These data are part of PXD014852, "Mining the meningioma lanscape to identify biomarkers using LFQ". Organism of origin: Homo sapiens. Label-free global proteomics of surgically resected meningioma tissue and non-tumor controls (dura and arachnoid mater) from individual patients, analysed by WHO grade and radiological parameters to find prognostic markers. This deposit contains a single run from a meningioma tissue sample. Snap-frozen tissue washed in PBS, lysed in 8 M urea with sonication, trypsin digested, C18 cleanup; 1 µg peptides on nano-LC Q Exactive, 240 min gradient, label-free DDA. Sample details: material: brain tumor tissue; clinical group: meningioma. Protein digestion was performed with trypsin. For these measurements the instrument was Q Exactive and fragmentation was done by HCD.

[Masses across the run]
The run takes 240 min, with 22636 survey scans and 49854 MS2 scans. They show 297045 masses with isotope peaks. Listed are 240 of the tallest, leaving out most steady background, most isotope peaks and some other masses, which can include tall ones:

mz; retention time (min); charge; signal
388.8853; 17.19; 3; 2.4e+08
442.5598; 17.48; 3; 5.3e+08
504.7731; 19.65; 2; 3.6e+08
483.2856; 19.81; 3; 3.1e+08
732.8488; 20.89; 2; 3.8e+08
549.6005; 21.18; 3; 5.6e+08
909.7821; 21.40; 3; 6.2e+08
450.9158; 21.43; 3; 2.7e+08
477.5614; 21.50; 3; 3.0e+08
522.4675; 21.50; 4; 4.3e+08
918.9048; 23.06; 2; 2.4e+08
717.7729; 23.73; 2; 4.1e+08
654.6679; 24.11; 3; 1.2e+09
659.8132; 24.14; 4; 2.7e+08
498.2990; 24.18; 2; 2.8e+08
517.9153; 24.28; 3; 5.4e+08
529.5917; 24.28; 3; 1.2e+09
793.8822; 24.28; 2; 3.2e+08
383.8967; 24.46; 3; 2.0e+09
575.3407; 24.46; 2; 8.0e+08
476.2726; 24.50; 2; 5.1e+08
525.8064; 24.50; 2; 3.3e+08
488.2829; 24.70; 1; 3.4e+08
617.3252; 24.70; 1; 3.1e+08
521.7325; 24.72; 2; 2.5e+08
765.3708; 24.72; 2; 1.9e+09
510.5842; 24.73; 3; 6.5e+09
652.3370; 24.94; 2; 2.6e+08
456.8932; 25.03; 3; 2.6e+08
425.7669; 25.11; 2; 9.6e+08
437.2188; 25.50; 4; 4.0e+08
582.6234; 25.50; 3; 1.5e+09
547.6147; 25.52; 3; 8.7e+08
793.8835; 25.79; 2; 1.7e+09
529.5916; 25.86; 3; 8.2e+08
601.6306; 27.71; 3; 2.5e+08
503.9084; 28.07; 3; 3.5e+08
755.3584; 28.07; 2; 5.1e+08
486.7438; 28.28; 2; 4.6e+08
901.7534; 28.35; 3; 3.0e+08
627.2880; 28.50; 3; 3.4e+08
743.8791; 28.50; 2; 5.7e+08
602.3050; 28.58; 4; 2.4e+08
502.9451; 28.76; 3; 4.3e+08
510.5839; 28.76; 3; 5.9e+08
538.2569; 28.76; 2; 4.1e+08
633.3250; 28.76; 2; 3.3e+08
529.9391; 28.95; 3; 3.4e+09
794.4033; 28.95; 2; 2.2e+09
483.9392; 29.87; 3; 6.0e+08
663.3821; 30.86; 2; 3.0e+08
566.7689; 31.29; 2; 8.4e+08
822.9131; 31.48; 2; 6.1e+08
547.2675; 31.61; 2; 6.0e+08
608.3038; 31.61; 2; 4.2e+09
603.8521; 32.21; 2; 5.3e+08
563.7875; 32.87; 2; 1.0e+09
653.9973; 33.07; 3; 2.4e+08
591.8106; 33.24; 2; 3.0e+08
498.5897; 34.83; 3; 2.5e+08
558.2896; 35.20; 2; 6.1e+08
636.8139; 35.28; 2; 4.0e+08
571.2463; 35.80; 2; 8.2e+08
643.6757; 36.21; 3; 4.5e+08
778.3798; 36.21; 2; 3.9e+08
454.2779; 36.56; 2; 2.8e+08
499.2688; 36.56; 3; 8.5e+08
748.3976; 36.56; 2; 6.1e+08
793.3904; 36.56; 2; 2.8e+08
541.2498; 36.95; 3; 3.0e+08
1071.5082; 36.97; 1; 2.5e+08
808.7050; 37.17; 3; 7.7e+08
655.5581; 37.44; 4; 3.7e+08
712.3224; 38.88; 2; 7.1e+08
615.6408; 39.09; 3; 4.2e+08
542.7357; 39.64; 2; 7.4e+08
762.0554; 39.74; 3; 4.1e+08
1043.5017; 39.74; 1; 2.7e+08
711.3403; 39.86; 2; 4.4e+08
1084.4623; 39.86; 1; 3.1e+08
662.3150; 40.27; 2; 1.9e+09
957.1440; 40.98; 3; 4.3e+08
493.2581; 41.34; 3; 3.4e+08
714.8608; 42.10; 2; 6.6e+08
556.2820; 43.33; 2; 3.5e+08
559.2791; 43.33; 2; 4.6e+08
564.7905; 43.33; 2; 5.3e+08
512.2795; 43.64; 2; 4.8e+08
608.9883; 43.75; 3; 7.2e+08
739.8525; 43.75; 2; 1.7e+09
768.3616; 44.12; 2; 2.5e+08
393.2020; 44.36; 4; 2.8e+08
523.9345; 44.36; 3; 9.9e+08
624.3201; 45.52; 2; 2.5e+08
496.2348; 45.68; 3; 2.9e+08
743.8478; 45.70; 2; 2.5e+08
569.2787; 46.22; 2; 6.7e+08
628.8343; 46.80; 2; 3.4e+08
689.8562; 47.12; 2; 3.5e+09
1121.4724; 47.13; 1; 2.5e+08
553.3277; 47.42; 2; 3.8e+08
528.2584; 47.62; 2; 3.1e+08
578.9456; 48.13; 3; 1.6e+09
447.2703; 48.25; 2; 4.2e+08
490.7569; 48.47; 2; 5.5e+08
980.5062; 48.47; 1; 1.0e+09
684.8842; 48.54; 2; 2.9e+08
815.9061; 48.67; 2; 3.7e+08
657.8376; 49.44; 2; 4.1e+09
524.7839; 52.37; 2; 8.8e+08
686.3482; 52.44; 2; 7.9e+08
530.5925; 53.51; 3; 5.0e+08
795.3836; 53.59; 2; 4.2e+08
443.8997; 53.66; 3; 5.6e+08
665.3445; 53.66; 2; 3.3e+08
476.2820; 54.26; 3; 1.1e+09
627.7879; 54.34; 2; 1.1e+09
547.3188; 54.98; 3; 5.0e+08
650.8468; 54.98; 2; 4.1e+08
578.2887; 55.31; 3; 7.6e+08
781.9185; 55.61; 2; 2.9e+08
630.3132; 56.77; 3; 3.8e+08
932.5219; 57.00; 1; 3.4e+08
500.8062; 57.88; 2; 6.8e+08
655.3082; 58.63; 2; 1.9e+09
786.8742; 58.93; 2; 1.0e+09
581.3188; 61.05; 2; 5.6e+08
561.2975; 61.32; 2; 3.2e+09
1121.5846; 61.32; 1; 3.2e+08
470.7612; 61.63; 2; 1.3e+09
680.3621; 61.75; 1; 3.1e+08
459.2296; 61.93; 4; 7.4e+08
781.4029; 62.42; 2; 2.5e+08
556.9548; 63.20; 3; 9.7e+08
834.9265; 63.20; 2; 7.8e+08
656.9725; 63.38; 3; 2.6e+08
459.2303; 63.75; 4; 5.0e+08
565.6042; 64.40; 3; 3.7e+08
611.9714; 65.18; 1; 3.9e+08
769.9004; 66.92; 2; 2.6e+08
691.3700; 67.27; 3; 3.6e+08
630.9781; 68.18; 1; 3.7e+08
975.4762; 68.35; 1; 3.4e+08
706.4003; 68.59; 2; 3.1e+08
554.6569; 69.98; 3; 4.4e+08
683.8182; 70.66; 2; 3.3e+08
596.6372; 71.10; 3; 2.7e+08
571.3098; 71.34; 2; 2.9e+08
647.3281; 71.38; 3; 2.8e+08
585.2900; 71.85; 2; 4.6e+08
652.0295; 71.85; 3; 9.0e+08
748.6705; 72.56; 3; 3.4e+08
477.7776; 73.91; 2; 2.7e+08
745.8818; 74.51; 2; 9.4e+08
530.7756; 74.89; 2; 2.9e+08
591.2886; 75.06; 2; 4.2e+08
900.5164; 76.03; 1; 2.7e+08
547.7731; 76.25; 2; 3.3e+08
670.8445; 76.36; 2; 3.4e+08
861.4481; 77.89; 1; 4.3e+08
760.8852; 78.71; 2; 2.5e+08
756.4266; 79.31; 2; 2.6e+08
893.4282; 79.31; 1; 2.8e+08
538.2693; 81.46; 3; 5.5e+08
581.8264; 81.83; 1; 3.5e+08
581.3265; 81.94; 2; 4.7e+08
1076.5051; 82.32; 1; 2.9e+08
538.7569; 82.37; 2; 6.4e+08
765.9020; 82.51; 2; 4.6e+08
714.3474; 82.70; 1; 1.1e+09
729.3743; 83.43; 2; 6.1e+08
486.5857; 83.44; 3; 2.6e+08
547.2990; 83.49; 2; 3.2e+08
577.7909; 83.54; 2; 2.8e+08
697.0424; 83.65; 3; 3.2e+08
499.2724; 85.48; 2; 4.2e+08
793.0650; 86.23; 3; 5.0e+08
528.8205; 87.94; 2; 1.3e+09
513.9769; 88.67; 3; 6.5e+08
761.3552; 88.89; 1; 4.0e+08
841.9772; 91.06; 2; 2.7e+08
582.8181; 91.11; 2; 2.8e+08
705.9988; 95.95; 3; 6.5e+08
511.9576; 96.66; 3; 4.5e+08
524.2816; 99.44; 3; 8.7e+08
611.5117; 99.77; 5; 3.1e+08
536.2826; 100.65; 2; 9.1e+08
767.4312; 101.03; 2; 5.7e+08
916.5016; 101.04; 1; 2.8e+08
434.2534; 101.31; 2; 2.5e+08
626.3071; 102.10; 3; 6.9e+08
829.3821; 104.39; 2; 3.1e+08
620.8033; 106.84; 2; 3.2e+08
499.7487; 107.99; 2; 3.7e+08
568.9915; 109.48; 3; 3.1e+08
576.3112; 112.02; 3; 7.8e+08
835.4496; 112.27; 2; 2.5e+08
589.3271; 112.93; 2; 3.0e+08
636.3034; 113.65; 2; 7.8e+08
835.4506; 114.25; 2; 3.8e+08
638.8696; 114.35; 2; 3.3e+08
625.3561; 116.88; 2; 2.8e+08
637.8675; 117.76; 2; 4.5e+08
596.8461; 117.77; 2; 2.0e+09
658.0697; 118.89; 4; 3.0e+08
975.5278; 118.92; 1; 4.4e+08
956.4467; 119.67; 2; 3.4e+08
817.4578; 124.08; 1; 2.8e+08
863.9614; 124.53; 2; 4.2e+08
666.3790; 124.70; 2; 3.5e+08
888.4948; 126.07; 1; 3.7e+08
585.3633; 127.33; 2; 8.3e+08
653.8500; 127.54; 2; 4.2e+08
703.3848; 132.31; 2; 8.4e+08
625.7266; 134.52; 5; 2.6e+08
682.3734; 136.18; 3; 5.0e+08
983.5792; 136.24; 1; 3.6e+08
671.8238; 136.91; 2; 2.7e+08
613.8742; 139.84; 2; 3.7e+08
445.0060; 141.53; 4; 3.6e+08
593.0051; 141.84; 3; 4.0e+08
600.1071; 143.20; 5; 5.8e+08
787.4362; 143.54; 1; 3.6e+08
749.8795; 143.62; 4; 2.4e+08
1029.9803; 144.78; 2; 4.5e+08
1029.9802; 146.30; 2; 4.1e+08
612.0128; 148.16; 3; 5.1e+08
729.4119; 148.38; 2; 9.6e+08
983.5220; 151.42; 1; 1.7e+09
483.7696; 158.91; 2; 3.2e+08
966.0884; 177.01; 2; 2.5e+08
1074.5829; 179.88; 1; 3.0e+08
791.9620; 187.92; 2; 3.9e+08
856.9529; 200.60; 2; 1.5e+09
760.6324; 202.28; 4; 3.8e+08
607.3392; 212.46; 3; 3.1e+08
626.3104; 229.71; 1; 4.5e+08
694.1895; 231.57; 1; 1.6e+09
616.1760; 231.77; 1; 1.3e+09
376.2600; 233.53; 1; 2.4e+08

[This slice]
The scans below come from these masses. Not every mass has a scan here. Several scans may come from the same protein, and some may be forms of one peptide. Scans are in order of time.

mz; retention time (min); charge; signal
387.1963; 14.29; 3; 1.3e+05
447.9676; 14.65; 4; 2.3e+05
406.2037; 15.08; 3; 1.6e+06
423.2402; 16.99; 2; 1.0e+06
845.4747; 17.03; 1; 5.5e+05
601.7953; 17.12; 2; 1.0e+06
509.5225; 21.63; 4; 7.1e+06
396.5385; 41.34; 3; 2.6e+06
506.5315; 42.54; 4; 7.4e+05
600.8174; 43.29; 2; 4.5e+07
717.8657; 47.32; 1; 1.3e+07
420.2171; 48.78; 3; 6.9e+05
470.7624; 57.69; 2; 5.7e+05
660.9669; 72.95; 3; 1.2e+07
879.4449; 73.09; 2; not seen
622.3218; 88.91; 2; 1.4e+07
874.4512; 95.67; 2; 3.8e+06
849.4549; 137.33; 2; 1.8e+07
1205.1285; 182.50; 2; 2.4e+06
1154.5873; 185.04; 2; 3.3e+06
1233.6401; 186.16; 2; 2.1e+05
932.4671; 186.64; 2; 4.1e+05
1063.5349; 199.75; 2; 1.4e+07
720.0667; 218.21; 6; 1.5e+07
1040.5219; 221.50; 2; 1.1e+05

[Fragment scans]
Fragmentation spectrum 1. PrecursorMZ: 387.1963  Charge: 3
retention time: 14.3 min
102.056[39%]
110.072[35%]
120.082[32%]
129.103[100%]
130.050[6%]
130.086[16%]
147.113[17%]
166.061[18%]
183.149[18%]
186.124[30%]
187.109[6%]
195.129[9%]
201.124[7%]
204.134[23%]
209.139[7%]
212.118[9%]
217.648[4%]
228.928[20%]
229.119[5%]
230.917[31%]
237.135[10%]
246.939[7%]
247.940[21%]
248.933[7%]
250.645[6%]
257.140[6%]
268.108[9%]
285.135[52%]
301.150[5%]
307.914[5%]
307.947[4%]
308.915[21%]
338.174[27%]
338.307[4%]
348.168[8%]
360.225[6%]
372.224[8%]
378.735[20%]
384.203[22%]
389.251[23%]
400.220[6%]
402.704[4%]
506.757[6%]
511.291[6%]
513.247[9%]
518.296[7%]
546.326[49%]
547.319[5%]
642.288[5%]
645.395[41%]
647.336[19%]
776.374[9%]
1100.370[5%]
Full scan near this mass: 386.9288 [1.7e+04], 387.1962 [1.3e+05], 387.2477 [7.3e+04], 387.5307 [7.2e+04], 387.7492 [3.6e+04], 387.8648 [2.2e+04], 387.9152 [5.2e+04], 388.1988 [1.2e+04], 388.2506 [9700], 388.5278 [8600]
Fragment ions:
102.056 imm. E
110.072 imm. H
120.082 imm. F
129.103 y1-H2O+
130.086 y1-NH3+
147.113 y1+
186.124 y2-H2O+
187.109 y2-NH3+
195.129 y4++
204.134 y2+
250.645 y5-H2O++
257.140 a2+
285.135 b2+
338.174 y9+++
372.224 y4-NH3+
384.203 b3+
389.251 y4+
506.757 y9++
513.247 b4+
518.296 y5+
642.288 b5+
647.336 y6+
776.374 y7+
Proposed peptide: FHVEEEGKGK
Probability correct: 99%
From: Phosphoglycerate kinase 1 (PGK1, P00558)

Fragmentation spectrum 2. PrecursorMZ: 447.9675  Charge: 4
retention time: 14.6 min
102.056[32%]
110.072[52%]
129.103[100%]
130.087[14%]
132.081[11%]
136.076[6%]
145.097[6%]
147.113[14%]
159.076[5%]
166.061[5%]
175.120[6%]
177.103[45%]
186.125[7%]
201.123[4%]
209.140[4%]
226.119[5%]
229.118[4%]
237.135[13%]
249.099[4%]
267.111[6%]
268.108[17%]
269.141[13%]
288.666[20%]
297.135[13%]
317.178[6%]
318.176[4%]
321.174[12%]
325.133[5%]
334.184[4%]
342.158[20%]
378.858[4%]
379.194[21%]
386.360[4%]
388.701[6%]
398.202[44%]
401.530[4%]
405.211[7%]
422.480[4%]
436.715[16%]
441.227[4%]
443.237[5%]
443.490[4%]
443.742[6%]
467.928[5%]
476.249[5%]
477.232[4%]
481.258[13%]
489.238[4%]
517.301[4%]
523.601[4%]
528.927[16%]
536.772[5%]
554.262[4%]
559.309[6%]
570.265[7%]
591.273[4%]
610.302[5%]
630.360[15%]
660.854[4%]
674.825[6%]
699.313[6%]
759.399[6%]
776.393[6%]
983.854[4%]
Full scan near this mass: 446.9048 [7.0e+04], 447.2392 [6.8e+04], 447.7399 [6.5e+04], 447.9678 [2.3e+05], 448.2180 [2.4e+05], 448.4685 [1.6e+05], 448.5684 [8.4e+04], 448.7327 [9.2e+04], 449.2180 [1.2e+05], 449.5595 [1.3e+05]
Fragment ions:
102.056 imm. E
110.072 imm. H
129.103 y1-H2O+
130.087 y1-NH3+
147.113 y1+
177.103 a1+
318.176 y3+
321.174 y10+++
342.158 b2+
388.701 y8++
405.211 y4+
441.227 b3+
443.742 y9-H2O++
476.249 y5+
481.258 y10++
528.927 y15+++
536.772 y11-H2O++
570.265 b4+
591.273 y6+
610.302 y12++
674.825 y13++
699.313 b5+
776.393 y8+
Proposed peptide: [+57.0215]-FHVEEEGKGKDASGNK
Probability correct: 45%
Lower-ranked matches: FH[+57.0215]VEEEGKGKDASGNK, probability 40%
From: Phosphoglycerate kinase 1 (PGK1, P00558)

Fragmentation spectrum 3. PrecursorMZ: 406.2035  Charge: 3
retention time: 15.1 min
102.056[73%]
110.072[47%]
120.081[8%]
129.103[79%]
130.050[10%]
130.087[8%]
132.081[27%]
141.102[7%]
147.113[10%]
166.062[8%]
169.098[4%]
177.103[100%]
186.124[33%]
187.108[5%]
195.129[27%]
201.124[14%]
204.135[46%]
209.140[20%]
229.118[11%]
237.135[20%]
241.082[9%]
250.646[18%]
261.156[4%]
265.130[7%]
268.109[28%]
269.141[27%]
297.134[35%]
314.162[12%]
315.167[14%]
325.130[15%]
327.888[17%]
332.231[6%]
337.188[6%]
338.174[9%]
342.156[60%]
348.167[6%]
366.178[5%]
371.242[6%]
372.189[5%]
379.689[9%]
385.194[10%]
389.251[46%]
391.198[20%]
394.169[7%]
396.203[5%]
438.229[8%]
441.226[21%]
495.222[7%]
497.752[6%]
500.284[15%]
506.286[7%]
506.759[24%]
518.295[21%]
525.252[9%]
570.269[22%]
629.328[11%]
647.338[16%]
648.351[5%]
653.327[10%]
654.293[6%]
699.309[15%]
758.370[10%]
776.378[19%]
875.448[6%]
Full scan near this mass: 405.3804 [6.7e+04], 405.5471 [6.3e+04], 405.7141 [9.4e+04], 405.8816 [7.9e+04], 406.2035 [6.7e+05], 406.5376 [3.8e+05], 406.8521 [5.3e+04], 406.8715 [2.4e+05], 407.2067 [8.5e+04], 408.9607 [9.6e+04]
Relative to scan 1, the neutral mass is about 57.02 Da heavier. Shared peaks include scan 1's y2+, y4+, y4++, y5+, y6+, y7+, y9++ and y9+++. Shifted by that mass: scan 1's b2+ to 342.156, b3+ to 441.226, b4+ to 570.269, b5+ to 699.309.
Fragment ions:
102.056 imm. E
110.072 imm. H
120.081 imm. F
129.103 y1-H2O+
130.087 y1-NH3+
147.113 y1+
177.103 a1+
186.124 y2-H2O+
187.108 y2-NH3+
195.129 y4++
201.124 internal VE-CO
204.135 y2+
209.140 internal HV-CO
229.118 internal VE
237.135 internal HV
250.646 y5-H2O++
314.162 a2+
315.167 y6-H2O++
332.231 y3+
338.174 y9+++
342.156 b2+
348.167 internal HVE-H2O
366.178 internal HVE
371.242 y4-H2O+
372.189 internal EGKG
379.689 y7-H2O++
389.251 y4+
438.229 y8++
441.226 b3+
495.222 internal HVEE
497.752 y9-H2O++
500.284 y5-H2O+
506.759 y9++
518.295 y5+
570.269 b4+
629.328 y6-H2O+
647.338 y6+
699.309 b5+
758.370 y7-H2O+
776.378 y7+
875.448 y8+
Proposed peptide: [+57.0215]-FHVEEEGKGK
Probability correct: 85%
From: Phosphoglycerate kinase 1 (PGK1, P00558)

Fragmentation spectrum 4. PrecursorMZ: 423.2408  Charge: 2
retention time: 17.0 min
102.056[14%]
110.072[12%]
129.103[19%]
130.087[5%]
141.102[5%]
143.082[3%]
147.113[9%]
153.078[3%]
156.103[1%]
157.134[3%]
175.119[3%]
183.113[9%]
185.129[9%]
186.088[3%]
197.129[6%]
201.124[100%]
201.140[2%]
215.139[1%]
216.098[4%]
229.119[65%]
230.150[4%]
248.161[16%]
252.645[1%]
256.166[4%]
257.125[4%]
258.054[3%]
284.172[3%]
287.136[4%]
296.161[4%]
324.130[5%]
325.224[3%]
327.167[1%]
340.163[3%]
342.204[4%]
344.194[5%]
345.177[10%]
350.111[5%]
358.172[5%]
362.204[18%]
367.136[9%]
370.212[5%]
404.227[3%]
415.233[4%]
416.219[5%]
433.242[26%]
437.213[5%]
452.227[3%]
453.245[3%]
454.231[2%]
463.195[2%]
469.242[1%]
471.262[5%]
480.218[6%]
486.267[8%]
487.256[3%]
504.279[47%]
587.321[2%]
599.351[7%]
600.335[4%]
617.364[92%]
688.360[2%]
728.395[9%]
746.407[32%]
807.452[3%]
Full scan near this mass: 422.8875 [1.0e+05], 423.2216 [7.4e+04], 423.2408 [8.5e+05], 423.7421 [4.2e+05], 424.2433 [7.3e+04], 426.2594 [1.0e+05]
Fragment ions:
102.056 imm. E
129.103 y1-H2O+
130.087 y1-NH3+
143.082 internal AA
147.113 y1+
157.134 internal LA-CO
185.129 internal LA
186.088 internal AN
201.124 a2+
216.098 internal NT
229.119 b2+
230.150 y2-H2O+
248.161 y2+
252.645 y5++
256.166 internal LAA
257.125 internal AAN
287.136 internal ANT
342.204 b3+
344.194 y3-H2O+
345.177 y3-NH3+
358.172 internal AANT
362.204 y3+
370.212 internal LAAN
415.233 y4-H2O+
416.219 y4-NH3+
433.242 y4+
486.267 y5-H2O+
487.256 y5-NH3+
504.279 y5+
599.351 y6-H2O+
600.335 y6-NH3+
617.364 y6+
728.395 y7-H2O+
746.407 y7+
Proposed peptide: VELAANTK
Probability correct: 99%
From: Transketolase (TKT, P29401)

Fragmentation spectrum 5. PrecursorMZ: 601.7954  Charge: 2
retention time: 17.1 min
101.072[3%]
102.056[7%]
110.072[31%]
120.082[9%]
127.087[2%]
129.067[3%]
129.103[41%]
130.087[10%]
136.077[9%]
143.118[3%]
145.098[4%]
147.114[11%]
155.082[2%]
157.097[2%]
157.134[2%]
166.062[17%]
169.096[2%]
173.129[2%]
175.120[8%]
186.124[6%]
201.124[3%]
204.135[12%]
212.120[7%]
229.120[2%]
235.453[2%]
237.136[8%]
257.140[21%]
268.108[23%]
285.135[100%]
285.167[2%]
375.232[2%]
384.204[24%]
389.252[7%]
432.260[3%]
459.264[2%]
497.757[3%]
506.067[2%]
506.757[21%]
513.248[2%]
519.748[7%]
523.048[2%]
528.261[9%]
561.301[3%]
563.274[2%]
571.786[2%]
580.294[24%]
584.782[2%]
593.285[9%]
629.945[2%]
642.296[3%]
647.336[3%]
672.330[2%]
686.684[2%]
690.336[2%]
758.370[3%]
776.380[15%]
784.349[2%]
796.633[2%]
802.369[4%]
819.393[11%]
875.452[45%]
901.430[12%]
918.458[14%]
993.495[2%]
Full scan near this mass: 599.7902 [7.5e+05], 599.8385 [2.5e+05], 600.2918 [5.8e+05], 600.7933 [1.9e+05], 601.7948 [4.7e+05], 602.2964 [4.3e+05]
Compared with scan 3, this peptide measures about 14.01 Da lighter. Recurring here: that scan's y1+ and y2+. Moved by the same mass: that scan's y4+ to 375.232 (y3+ here).
Fragment ions:
102.056 imm. E
110.072 imm. H
120.082 imm. F
129.103 y1-H2O+
130.087 y1-NH3+
147.114 y1+
186.124 y2-H2O+
201.124 internal VE-CO
204.135 y2+
229.120 internal VE
237.136 internal HV
257.140 a2+
285.135 b2+
375.232 y3+
384.204 b3+
432.260 y4+
513.248 b4+
519.748 y9-NH3++
528.261 y9++
561.301 y5+
593.285 prec-NH3++
642.296 b5+
672.330 y6-H2O+
690.336 y6+
802.369 y7-NH3+
819.393 y7+
901.430 y8-NH3+
918.458 y8+
Proposed peptide: FHVEEEGK[+43.0058]GK
Probability correct: 90%
From: Phosphoglycerate kinase 1 (PGK1, P00558)

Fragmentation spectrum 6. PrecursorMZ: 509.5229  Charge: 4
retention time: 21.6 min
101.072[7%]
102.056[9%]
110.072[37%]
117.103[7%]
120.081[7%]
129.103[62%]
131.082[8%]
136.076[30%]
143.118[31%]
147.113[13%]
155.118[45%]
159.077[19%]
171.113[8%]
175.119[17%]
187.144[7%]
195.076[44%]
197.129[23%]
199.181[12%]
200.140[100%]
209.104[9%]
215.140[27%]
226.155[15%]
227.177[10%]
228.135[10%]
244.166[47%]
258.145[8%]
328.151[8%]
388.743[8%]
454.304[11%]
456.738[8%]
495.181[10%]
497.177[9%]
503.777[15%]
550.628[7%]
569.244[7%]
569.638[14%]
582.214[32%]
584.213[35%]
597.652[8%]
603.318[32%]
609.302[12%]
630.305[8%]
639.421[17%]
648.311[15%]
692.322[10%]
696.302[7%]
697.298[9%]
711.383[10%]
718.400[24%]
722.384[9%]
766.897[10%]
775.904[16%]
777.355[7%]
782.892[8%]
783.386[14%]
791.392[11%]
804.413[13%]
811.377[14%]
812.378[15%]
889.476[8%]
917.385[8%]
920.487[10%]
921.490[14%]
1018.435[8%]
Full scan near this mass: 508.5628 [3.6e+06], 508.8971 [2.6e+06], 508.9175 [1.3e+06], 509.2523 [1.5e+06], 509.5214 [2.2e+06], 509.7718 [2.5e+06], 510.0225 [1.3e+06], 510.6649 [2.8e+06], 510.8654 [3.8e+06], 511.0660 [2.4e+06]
Fragment ions:
102.056 imm. E
110.072 imm. H
129.103 y1-H2O+
147.113 y1+
200.140 a2+
226.155 y2-H2O+
228.135 b2+
244.166 y2+
258.145 internal TGV
388.743 y7++
454.304 y4+
550.628 y14+++
569.638 y15+++
603.318 y16+++
630.305 b11++
639.421 y6+
711.383 y12++
766.897 y13-H2O++
775.904 y13++
791.392 b14++
Proposed peptide: [+57.0215]-GITGVEDKESWHGKPLPK
Probability correct: 50%
Lower-ranked matches: GITGVE[+57.0215]DKESWHGKPLPK, probability 5%
From: Transketolase (TKT, P29401), if the peptide is right

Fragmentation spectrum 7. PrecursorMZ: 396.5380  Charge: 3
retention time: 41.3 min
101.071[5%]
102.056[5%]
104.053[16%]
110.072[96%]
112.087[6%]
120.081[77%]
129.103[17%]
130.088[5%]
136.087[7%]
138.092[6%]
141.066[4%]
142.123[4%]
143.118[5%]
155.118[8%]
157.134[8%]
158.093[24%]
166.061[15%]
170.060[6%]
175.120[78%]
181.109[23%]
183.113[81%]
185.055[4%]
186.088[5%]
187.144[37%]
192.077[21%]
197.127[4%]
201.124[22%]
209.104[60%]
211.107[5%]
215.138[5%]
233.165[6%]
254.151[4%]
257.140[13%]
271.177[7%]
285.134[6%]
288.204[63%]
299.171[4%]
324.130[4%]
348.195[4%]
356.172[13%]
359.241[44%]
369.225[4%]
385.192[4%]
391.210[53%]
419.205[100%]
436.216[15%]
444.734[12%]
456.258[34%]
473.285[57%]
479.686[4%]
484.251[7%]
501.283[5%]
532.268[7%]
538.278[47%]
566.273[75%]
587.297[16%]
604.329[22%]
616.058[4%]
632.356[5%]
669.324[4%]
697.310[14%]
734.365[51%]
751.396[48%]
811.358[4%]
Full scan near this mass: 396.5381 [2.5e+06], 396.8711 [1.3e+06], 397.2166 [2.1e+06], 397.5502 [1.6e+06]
Fragment ions:
102.056 a1+
104.053 imm. M
110.072 imm. H
112.087 imm. R-NH3
120.081 imm. F
158.093 y1-NH3+
175.120 y1+
181.109 internal AH-CO
186.088 internal NA
201.124 a2+
209.104 internal AH
211.107 b2-H2O+
257.140 internal HF-CO
271.177 y2-NH3+
285.134 internal HF
288.204 y2+
299.171 internal NAL
356.172 internal AHF
359.241 y3+
419.205 b4-H2O+
436.216 y7-NH3++
444.734 y7++
456.258 y4-NH3+
473.285 y4+
566.273 b5-H2O+
587.297 y5-NH3+
604.329 y5+
697.310 b6-H2O+
734.365 y6-NH3+
751.396 y6+
811.358 b7-H2O+
Proposed peptide: EVAHFMNALR
Probability correct: 99%
From: 5'-nucleotidase (NT5E, P21589)

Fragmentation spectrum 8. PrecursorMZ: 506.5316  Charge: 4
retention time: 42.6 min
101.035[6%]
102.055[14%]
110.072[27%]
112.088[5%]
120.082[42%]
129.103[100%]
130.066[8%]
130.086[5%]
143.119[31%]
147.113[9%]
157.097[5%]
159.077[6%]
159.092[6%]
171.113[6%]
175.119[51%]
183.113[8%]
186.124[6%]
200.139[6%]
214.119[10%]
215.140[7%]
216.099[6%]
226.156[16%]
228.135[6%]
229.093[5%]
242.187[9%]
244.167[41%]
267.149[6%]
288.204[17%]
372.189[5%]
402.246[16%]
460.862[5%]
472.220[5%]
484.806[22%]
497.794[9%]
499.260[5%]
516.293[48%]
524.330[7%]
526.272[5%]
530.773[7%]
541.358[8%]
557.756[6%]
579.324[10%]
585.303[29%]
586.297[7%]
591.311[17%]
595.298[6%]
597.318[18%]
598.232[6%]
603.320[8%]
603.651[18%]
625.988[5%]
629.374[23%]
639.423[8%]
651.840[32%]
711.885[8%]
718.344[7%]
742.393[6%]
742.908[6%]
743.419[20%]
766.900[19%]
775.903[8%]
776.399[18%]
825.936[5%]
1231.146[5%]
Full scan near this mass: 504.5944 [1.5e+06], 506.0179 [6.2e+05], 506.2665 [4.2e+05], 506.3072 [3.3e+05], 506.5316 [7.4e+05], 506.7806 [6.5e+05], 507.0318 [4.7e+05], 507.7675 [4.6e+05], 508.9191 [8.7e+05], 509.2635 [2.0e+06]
Fragment ions:
102.055 imm. E
112.088 imm. R-NH3
175.119 y1+
242.187 b2+
288.204 y2+
402.246 y3+
472.220 internal KNND
499.260 y4-NH3+
516.293 y4+
585.303 b5+
591.311 b10++
629.374 y5+
743.419 y6+
825.936 y14-NH3++
Proposed peptide: IKNNDPKLEEVNLNNIR
Probability correct: 98%
From: Tropomodulin-1 (TMOD1, P28289)

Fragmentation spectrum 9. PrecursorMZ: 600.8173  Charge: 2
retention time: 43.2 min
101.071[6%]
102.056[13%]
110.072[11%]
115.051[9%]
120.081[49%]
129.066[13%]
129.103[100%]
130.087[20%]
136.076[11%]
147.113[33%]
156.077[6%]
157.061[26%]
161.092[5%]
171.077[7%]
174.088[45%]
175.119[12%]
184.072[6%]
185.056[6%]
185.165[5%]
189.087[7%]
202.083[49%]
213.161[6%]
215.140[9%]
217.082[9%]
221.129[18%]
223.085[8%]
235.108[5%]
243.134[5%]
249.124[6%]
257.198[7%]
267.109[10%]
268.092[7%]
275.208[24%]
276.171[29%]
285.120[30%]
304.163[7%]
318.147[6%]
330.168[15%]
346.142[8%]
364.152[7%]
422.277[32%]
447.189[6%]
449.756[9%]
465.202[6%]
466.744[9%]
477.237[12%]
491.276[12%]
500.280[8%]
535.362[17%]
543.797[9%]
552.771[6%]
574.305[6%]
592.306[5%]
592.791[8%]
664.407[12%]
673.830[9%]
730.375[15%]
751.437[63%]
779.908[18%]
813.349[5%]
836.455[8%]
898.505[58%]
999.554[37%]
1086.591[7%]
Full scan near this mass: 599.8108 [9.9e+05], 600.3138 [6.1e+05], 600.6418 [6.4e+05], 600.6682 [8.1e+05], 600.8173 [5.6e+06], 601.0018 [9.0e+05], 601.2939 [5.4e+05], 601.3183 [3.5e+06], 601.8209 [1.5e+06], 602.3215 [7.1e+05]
Fragment ions:
102.056 imm. E
120.081 imm. F
129.103 y1-H2O+
130.087 y1-NH3+
147.113 y1+
161.092 internal ST-CO
171.077 internal ST-H2O
174.088 a2+
184.072 b2-H2O+
185.056 b2-NH3+
189.087 internal ST
202.083 b2+
215.140 internal EI-CO
217.082 internal SE
221.129 internal TF-CO
235.108 internal FS
243.134 internal EI
249.124 internal TF
257.198 y2-H2O+
275.208 y2+
276.171 internal FK
285.120 b3-H2O+
330.168 internal SEI
346.142 internal FSE-H2O
364.152 internal FSE
422.277 y3+
449.756 y7++
465.202 internal TFSE
477.237 internal FSEI
491.276 y8-H2O++
500.280 y8++
535.362 y4+
543.797 y9++
592.306 prec-NH3++
664.407 y5+
751.437 y6+
898.505 y7+
999.554 y8+
1086.591 y9+
Proposed peptide: NSTFSEIFKK
Probability correct: 99%
From: Transketolase (TKT, P29401)

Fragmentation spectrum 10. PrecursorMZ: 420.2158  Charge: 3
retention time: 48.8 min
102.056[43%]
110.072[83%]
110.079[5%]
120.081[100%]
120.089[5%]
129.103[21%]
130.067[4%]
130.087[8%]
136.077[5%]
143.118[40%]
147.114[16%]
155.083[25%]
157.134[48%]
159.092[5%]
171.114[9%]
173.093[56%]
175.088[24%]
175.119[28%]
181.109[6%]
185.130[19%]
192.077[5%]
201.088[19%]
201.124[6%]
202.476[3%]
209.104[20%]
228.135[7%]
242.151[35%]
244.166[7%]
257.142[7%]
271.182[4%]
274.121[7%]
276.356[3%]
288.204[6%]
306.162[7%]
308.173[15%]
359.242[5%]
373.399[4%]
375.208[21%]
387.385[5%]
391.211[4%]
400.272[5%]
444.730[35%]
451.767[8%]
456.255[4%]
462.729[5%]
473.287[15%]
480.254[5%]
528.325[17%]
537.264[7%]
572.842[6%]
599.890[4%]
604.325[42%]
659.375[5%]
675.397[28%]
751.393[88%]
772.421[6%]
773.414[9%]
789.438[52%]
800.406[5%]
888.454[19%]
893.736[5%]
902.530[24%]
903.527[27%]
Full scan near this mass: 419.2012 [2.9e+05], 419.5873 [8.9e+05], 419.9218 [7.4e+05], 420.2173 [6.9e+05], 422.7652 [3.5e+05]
Compared with scan 7, the neutral mass is about 71.03 Da heavier. The peaks in common include scan 7's y1+, y2+, y3+, y4+, y5+, y6+ and y7++.
Fragment ions:
102.056 imm. E
110.072 imm. H
120.081 imm. F
143.118 internal VA-CO
157.134 internal AL-CO
171.114 internal VA
173.093 a2+
175.119 y1+
181.109 internal AH-CO
185.130 internal AL
201.088 b2+
209.104 internal AH
288.204 y2+
308.173 internal VAH
359.242 y3+
444.730 y7++
456.255 y4-NH3+
473.287 y4+
480.254 y8++
604.325 y5+
751.393 y6+
888.454 y7+
Proposed peptide: AEVAHFMNALR
Probability correct: 99%
From: 5'-nucleotidase (NT5E, P21589)

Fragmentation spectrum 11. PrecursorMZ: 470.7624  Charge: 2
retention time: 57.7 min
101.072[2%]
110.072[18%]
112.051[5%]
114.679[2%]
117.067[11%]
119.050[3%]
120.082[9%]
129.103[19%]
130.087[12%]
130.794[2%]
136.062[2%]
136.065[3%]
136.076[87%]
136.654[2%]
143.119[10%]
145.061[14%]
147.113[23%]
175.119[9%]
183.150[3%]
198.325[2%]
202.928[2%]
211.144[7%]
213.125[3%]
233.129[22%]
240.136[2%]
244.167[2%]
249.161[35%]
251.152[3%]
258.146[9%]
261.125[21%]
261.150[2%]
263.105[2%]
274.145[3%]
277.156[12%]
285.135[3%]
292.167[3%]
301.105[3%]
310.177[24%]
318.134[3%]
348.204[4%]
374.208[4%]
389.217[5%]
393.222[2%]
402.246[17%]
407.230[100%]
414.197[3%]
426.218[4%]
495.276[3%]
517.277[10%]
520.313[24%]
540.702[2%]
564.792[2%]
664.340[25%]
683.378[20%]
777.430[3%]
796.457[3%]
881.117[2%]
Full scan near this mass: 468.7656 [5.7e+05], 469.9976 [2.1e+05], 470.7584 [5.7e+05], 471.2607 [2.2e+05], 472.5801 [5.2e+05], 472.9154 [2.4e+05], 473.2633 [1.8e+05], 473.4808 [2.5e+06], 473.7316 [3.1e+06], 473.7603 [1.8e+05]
Fragment ions:
117.067 a2+
129.103 y1-H2O+
130.087 y1-NH3+
136.076 imm. Y
145.061 b2+
147.113 y1+
183.150 internal LP-CO
211.144 internal LP
233.129 internal PY-CO
240.136 b3-H2O+
249.161 internal LY-CO
258.146 b3+
261.125 internal PY
277.156 internal LY
292.167 y2-H2O+
310.177 y2+
374.208 internal YLP
389.217 y3-H2O+
407.230 y3+
520.313 y4+
683.378 y5+
796.457 y6+
Proposed peptide: SGLYLPYK
Probability correct: 99%
From: 5'-nucleotidase (NT5E, P21589)

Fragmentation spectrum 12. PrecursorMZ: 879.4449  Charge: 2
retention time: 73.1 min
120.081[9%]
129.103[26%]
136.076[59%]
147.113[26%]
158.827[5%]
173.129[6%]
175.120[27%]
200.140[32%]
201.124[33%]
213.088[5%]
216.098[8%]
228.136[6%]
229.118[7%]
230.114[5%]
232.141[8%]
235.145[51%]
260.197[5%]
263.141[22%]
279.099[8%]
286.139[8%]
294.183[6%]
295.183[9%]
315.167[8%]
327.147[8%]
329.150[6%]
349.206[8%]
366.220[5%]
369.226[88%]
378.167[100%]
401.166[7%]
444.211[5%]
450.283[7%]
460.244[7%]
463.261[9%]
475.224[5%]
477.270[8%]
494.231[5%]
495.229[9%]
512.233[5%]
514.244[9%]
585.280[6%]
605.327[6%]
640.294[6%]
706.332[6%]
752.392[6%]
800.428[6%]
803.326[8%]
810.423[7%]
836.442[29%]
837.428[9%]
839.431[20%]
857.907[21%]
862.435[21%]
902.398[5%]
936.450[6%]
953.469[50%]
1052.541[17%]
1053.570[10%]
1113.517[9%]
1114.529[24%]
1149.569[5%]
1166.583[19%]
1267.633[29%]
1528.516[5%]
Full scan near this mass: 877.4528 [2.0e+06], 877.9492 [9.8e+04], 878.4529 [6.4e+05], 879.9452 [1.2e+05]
Fragment ions:
120.081 imm. F
129.103 y1-H2O+
136.076 imm. Y
147.113 y1+
201.124 internal DI-CO
216.098 internal TN
229.118 internal DI
230.114 internal QT
235.145 a2+
263.141 b2+
279.099 internal YD
315.167 internal TNV
349.206 y3+
378.167 b3+
444.211 internal DITN
460.244 y4-NH3+
477.270 y4+
605.327 y5+
706.332 b6+
752.392 y6+
839.431 y7+
936.450 y8-NH3+
953.469 y8+
1052.541 y9+
1149.569 y10-NH3+
1166.583 y10+
1267.633 y11+
Proposed peptide: VYDITNVNSFQQTTK
Probability correct: 99%
From: Ras-related protein Rab-6A (RAB6A, P20340) (or a close relative)

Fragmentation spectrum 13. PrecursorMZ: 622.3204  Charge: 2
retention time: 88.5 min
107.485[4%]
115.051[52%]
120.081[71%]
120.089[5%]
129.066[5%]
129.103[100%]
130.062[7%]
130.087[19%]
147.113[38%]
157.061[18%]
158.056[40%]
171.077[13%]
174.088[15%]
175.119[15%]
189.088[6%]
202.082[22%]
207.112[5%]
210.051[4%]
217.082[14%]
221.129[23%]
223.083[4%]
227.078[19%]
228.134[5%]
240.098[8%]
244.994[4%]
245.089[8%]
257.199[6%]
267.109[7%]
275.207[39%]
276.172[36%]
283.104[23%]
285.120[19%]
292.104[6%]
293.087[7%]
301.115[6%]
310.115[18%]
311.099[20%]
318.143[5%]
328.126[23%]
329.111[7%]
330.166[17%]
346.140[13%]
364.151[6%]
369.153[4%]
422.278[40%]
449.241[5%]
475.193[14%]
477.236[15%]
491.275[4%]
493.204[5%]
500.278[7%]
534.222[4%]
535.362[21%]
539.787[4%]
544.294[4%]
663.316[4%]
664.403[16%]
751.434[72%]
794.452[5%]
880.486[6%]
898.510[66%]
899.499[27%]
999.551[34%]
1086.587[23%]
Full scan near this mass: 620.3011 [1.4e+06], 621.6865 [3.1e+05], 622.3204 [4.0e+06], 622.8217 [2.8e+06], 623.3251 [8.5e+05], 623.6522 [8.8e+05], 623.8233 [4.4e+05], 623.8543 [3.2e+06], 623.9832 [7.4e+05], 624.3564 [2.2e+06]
Relative to scan 9, this peptide measures about 43.01 Da heavier. The peaks in common include that scan's y3+, y4+, y5+, y6+, y7+, y8+, y8++ and y9+. Moved by the same mass: scan 9's b2+ to 245.089.
Fragment ions:
120.081 imm. F
129.103 y1-H2O+
130.062 a1+
130.087 y1-NH3+
147.113 y1+
158.056 b1+
171.077 internal ST-H2O
189.088 internal ST
217.082 internal SE
227.078 b2-H2O+
245.089 b2+
257.199 y2-H2O+
275.207 y2+
276.172 internal FK
318.143 a3+
328.126 b3-H2O+
329.111 b3-NH3+
330.166 internal SEI
346.140 b3+
364.151 internal FSE
422.278 y3+
475.193 b4-H2O+
477.236 internal FSEI
491.275 y8-H2O++
493.204 b4+
500.278 y8++
535.362 y4+
664.403 y5+
751.434 y6+
880.486 y7-H2O+
898.510 y7+
999.551 y8+
1086.587 y9+
Proposed peptide: [+43.0058]-NSTFSEIFKK
Probability correct: 90%
From: Transketolase (TKT, P29401)

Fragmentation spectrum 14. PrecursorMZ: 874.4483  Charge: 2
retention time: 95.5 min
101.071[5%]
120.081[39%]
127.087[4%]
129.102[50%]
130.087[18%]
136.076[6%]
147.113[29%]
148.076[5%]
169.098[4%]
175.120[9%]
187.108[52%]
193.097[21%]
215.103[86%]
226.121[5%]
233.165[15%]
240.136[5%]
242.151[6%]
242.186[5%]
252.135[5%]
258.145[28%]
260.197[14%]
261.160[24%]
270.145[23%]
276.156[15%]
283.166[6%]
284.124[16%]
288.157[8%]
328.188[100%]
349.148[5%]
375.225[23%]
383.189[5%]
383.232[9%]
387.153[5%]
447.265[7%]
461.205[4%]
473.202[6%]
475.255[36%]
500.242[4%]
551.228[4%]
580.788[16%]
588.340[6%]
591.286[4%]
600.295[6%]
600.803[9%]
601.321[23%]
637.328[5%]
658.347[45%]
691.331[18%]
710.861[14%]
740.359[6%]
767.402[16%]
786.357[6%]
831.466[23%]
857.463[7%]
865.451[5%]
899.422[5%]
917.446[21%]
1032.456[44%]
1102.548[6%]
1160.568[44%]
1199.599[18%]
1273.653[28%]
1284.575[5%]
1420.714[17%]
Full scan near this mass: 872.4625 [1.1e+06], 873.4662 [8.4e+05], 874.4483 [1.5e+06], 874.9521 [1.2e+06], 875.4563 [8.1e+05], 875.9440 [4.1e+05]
Fragment ions:
120.081 imm. F
129.102 y1-H2O+
130.087 y1-NH3+
147.113 y1+
187.108 a2+
215.103 b2+
233.165 internal LF-CO
242.186 internal LK
258.145 y2-H2O+
261.160 internal LF
276.156 y2+
284.124 internal GPE
328.188 b3+
375.225 y3+
447.265 a4+
475.255 b4+
580.788 y10++
588.340 b5+
601.321 y5+
637.328 y11++
658.347 y6+
710.861 y12++
767.402 y13++
831.466 b7+
865.451 prec-H2O++
899.422 y8-H2O+
917.446 y8+
1032.456 y9+
1160.568 y10+
1273.653 y11+
1420.714 y12+
Proposed peptide: DVLFLKDC[+57.0215]VGPEVEK
Probability correct: 99%
From: Phosphoglycerate kinase 1 (PGK1, P00558)

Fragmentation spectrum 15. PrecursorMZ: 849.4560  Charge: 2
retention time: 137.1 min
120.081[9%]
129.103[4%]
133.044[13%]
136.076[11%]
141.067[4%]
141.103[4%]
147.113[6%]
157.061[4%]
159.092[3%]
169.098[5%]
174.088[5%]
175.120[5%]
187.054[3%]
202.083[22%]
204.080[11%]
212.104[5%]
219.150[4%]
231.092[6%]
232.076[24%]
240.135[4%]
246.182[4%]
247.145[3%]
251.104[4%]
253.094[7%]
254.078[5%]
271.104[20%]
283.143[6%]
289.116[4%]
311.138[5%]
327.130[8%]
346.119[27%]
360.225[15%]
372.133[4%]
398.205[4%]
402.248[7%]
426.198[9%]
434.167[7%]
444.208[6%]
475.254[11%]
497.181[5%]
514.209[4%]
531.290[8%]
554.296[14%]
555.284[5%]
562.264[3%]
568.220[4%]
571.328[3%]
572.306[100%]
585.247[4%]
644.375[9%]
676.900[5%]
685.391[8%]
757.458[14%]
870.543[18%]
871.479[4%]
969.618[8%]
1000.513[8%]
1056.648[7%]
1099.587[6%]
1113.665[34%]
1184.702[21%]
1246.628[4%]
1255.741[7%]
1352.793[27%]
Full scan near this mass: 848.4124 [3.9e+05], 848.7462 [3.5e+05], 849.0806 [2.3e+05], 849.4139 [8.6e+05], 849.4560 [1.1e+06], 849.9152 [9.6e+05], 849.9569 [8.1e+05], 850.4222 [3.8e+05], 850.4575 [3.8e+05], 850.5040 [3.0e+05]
Fragment ions:
133.044 a1+
141.103 internal PA-CO
169.098 internal PA
175.120 y1+
204.080 a2+
212.104 internal NP
232.076 b2+
240.135 internal PAA
283.143 internal ANP
346.119 b3+
402.248 y3+
497.181 b5-NH3+
514.209 b5+
531.290 y4+
568.220 b6-NH3+
585.247 b6+
644.375 y5+
676.900 y13++
757.458 y6+
870.543 y7+
969.618 y8+
1056.648 y9+
1113.665 y10+
1184.702 y11+
1255.741 y12+
1352.793 y13+
Proposed peptide: C[+57.0215]ANPAAGSVILLENLR
Probability correct: 99%
From: Phosphoglycerate kinase 1 (PGK1, P00558)

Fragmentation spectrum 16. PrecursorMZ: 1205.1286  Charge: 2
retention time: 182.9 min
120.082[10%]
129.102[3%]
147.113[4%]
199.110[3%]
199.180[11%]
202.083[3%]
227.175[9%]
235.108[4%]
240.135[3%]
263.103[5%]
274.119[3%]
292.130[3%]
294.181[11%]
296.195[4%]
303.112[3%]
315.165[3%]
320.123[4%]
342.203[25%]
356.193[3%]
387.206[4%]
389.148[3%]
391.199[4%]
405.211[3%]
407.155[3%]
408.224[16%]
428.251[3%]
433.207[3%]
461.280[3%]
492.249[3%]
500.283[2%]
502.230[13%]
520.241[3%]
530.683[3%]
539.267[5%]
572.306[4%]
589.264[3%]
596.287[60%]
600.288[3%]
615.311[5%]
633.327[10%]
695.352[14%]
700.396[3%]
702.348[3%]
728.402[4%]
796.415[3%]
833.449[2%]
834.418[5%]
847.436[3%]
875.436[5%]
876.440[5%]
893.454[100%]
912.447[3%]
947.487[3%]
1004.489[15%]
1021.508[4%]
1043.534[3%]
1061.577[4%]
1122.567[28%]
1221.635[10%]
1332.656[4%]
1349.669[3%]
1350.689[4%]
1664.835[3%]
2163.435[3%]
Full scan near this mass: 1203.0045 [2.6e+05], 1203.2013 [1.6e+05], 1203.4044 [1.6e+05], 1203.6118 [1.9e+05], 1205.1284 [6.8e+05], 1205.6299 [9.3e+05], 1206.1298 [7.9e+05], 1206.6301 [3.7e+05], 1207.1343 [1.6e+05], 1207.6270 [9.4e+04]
Fragment ions:
120.082 imm. F
129.102 y1-H2O+
147.113 y1+
199.180 a2+
202.083 internal SN
227.175 b2+
235.108 internal DF-CO
263.103 internal DF
274.119 internal FGS-H2O
292.130 internal FGS
294.181 y2+
303.112 internal GMN
315.165 internal LSN
320.123 internal DFG
342.203 b3+
356.193 internal NLQ
391.199 y3-NH3+
405.211 internal FGSL
407.155 internal DFGS
408.224 y3+
428.251 internal LSNL
433.207 internal LDFG
539.267 y4+
596.287 y5+
615.311 b6-H2O+
633.327 b6+
695.352 y6+
728.402 b7-H2O+
796.415 y7+
833.449 b8+
875.436 y8-H2O+
876.440 y8-NH3+
893.454 y8+
947.487 b9+
1004.489 y9-NH3+
1021.508 y9+
1043.534 b10-NH3+
1122.567 y10+
1221.635 y11+
1332.656 y12-NH3+
Proposed peptide: LLDFGSLSNLQVTQPTVGMNFK
Probability correct: 99%
From: Small ribosomal subunit protein eS17 (RPS17, P08708)

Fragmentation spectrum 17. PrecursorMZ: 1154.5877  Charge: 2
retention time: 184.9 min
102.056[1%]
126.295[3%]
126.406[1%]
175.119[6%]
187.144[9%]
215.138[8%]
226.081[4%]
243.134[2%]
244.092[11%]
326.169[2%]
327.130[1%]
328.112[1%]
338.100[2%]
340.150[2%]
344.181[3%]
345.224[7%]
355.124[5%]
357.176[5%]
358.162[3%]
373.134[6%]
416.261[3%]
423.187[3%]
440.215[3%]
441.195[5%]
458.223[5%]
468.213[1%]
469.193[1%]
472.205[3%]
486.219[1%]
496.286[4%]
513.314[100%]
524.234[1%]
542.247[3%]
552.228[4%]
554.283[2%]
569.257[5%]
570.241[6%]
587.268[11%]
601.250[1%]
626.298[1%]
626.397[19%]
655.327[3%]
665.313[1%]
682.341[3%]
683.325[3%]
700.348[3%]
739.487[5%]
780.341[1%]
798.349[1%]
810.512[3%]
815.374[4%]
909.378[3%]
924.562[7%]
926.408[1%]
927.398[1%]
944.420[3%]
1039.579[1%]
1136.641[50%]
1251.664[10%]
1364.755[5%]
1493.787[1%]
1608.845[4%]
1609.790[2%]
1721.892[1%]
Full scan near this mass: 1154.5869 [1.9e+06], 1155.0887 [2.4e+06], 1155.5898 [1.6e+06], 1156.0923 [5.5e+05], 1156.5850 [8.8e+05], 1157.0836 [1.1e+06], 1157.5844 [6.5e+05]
Fragment ions:
102.056 imm. E
175.119 y1+
187.144 a2+
215.138 b2+
226.081 internal EN-H2O
243.134 internal LE
244.092 internal EN
326.169 b3-H2O+
327.130 internal PDN
328.112 internal DPD
340.150 internal ELD-H2O
344.181 b3+
345.224 y3+
355.124 internal ENE-H2O
357.176 internal LEN
358.162 internal ELD
373.134 internal ENE
416.261 y4+
440.215 b4-H2O+
441.195 b4-NH3+
458.223 b4+
472.205 internal NELD
486.219 internal LENE
496.286 y5-NH3+
513.314 y5+
569.257 b5-H2O+
570.241 b5-NH3+
587.268 b5+
626.397 y6+
682.341 b6-H2O+
683.325 b6-NH3+
700.348 b6+
739.487 y7+
798.349 b7-NH3+
810.512 y8+
815.374 b7+
924.562 y9+
926.408 b8-H2O+
927.398 b8-NH3+
944.420 b8+
1039.579 y10+
1136.641 y11+
1251.664 y12+
1364.755 y13+
1493.787 y14+
1721.892 y16+
Proposed peptide: TLENELDELDPDNALLPAGLR
Probability correct: 99%
From: Tropomodulin-1 (TMOD1, P28289)

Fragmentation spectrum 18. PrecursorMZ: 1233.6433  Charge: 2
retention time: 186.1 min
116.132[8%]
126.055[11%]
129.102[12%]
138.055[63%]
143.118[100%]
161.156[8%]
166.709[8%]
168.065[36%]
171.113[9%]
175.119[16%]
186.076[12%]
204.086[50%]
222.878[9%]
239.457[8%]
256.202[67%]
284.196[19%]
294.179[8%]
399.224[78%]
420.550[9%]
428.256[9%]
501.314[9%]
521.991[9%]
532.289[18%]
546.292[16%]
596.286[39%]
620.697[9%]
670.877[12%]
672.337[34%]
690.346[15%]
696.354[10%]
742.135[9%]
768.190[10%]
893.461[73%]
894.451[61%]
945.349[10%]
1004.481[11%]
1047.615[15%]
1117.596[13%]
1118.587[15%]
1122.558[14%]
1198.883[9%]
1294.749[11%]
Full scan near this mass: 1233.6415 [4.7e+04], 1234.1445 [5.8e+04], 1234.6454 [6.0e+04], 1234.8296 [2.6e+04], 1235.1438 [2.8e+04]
Fragment ions:
129.102 y1-H2O+
143.118 a1+
171.113 b1+
256.202 a2+
284.196 b2+
294.179 y2+
399.224 b3+
546.292 b4+
596.286 y5+
672.337 b6-H2O+
690.346 b6+
893.461 y8+
1004.481 y9-NH3+
1117.596 b10+
1122.558 y10+
Proposed peptide: [+57.0215]-LLDFGSLSNLQVTQPTVGMNFK
Probability correct: 40%
From: Small ribosomal subunit protein eS17 (RPS17, P08708), if the peptide is right

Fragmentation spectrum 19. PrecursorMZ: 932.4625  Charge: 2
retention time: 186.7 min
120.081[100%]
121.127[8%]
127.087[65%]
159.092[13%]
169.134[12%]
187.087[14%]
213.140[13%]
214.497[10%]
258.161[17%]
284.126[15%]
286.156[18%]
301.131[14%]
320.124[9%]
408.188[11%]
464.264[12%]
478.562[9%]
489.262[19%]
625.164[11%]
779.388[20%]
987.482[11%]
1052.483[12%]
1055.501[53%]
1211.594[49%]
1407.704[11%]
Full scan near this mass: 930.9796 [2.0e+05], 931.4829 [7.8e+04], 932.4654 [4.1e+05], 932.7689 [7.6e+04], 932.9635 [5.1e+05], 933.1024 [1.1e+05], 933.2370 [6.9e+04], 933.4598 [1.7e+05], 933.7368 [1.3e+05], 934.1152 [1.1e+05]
Fragment ions:
120.081 imm. F
159.092 imm. W
258.161 a2+
286.156 b2+
301.131 internal WN
464.264 y4+
779.388 y6+
1055.501 y8+
1211.594 y10+
1407.704 y12+
Proposed peptide: VWNGPVGVFEWEAFAR
Probability correct: 90%
From: Phosphoglycerate kinase 1 (PGK1, P00558)

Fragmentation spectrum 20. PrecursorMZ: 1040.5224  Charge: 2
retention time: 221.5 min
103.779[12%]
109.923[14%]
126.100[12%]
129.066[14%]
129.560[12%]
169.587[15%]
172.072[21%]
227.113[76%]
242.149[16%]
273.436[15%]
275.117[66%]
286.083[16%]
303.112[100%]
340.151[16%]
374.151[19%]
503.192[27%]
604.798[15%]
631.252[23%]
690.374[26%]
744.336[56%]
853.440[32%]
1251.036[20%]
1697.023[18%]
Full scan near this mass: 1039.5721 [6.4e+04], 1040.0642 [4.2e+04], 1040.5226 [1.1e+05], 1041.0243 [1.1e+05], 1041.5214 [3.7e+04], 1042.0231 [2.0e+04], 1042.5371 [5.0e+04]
Fragment ions:
172.072 b1+
242.149 internal QI
275.117 a2+
286.083 b2-NH3+
303.112 b2+
374.151 b3+
503.192 b4+
631.252 b5+
690.374 y6+
744.336 b6+
853.440 y7+
Proposed peptide: [+57.0215]-NMAEQIIQEIYSQIQSK
Probability correct: 90%
From: Transketolase (TKT, P29401)

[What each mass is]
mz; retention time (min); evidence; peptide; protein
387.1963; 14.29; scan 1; FHVEEEGKGK; PGK1
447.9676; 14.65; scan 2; [+57.0215]-FHVEEEGKGKDASGNK (site uncertain); PGK1
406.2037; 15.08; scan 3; [+57.0215]-FHVEEEGKGK; PGK1
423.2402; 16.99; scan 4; VELAANTK; TKT
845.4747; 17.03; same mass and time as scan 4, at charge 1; VELAANTK; TKT
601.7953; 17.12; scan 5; FHVEEEGK[+43.0058]GK; PGK1
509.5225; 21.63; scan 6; [+57.0215]-GITGVEDKESWHGKPLPK (uncertain); TKT, if the peptide is right
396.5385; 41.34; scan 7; EVAHFMNALR; NT5E
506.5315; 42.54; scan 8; IKNNDPKLEEVNLNNIR; TMOD1
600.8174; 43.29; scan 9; NSTFSEIFKK; TKT
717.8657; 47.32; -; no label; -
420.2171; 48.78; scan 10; AEVAHFMNALR; NT5E
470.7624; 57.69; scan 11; SGLYLPYK; NT5E
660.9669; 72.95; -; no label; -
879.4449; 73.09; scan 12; VYDITNVNSFQQTTK; RAB6A (or a close relative)
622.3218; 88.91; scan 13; [+43.0058]-NSTFSEIFKK; TKT
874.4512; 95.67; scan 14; DVLFLKDC[+57.0215]VGPEVEK; PGK1
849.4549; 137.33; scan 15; C[+57.0215]ANPAAGSVILLENLR; PGK1
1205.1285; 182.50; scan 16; LLDFGSLSNLQVTQPTVGMNFK; RPS17
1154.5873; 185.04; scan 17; TLENELDELDPDNALLPAGLR; TMOD1
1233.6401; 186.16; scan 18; [+57.0215]-LLDFGSLSNLQVTQPTVGMNFK (only a guess); RPS17, if the peptide is right
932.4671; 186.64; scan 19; VWNGPVGVFEWEAFAR; PGK1
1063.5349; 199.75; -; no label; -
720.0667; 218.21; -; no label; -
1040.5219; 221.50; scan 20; [+57.0215]-NMAEQIIQEIYSQIQSK; TKT

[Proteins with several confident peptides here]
- Scans 1, 2, 3, 5, 14, 15 and 19: 5 peptides of Phosphoglycerate kinase 1 (PGK1, P00558). These scans cover residues 92-106, 108-139 and 335-350 of its 417 residues.
- Scans 4, 9, 13 and 20: 3 peptides of Transketolase (TKT, P29401). These scans cover residues 265-281, 344-353 and 458-465 of its 623 residues. Scan 6 may belong here too.
- Scans 7, 10 and 11: 3 peptides of 5'-nucleotidase (NT5E, P21589). These scans cover residues 99-109 and 155-162 of its 574 residues.
- Scans 8 and 17: 2 peptides of Tropomodulin-1 (TMOD1, P28289). These scans cover residues 29-49 and 190-206 of its 359 residues.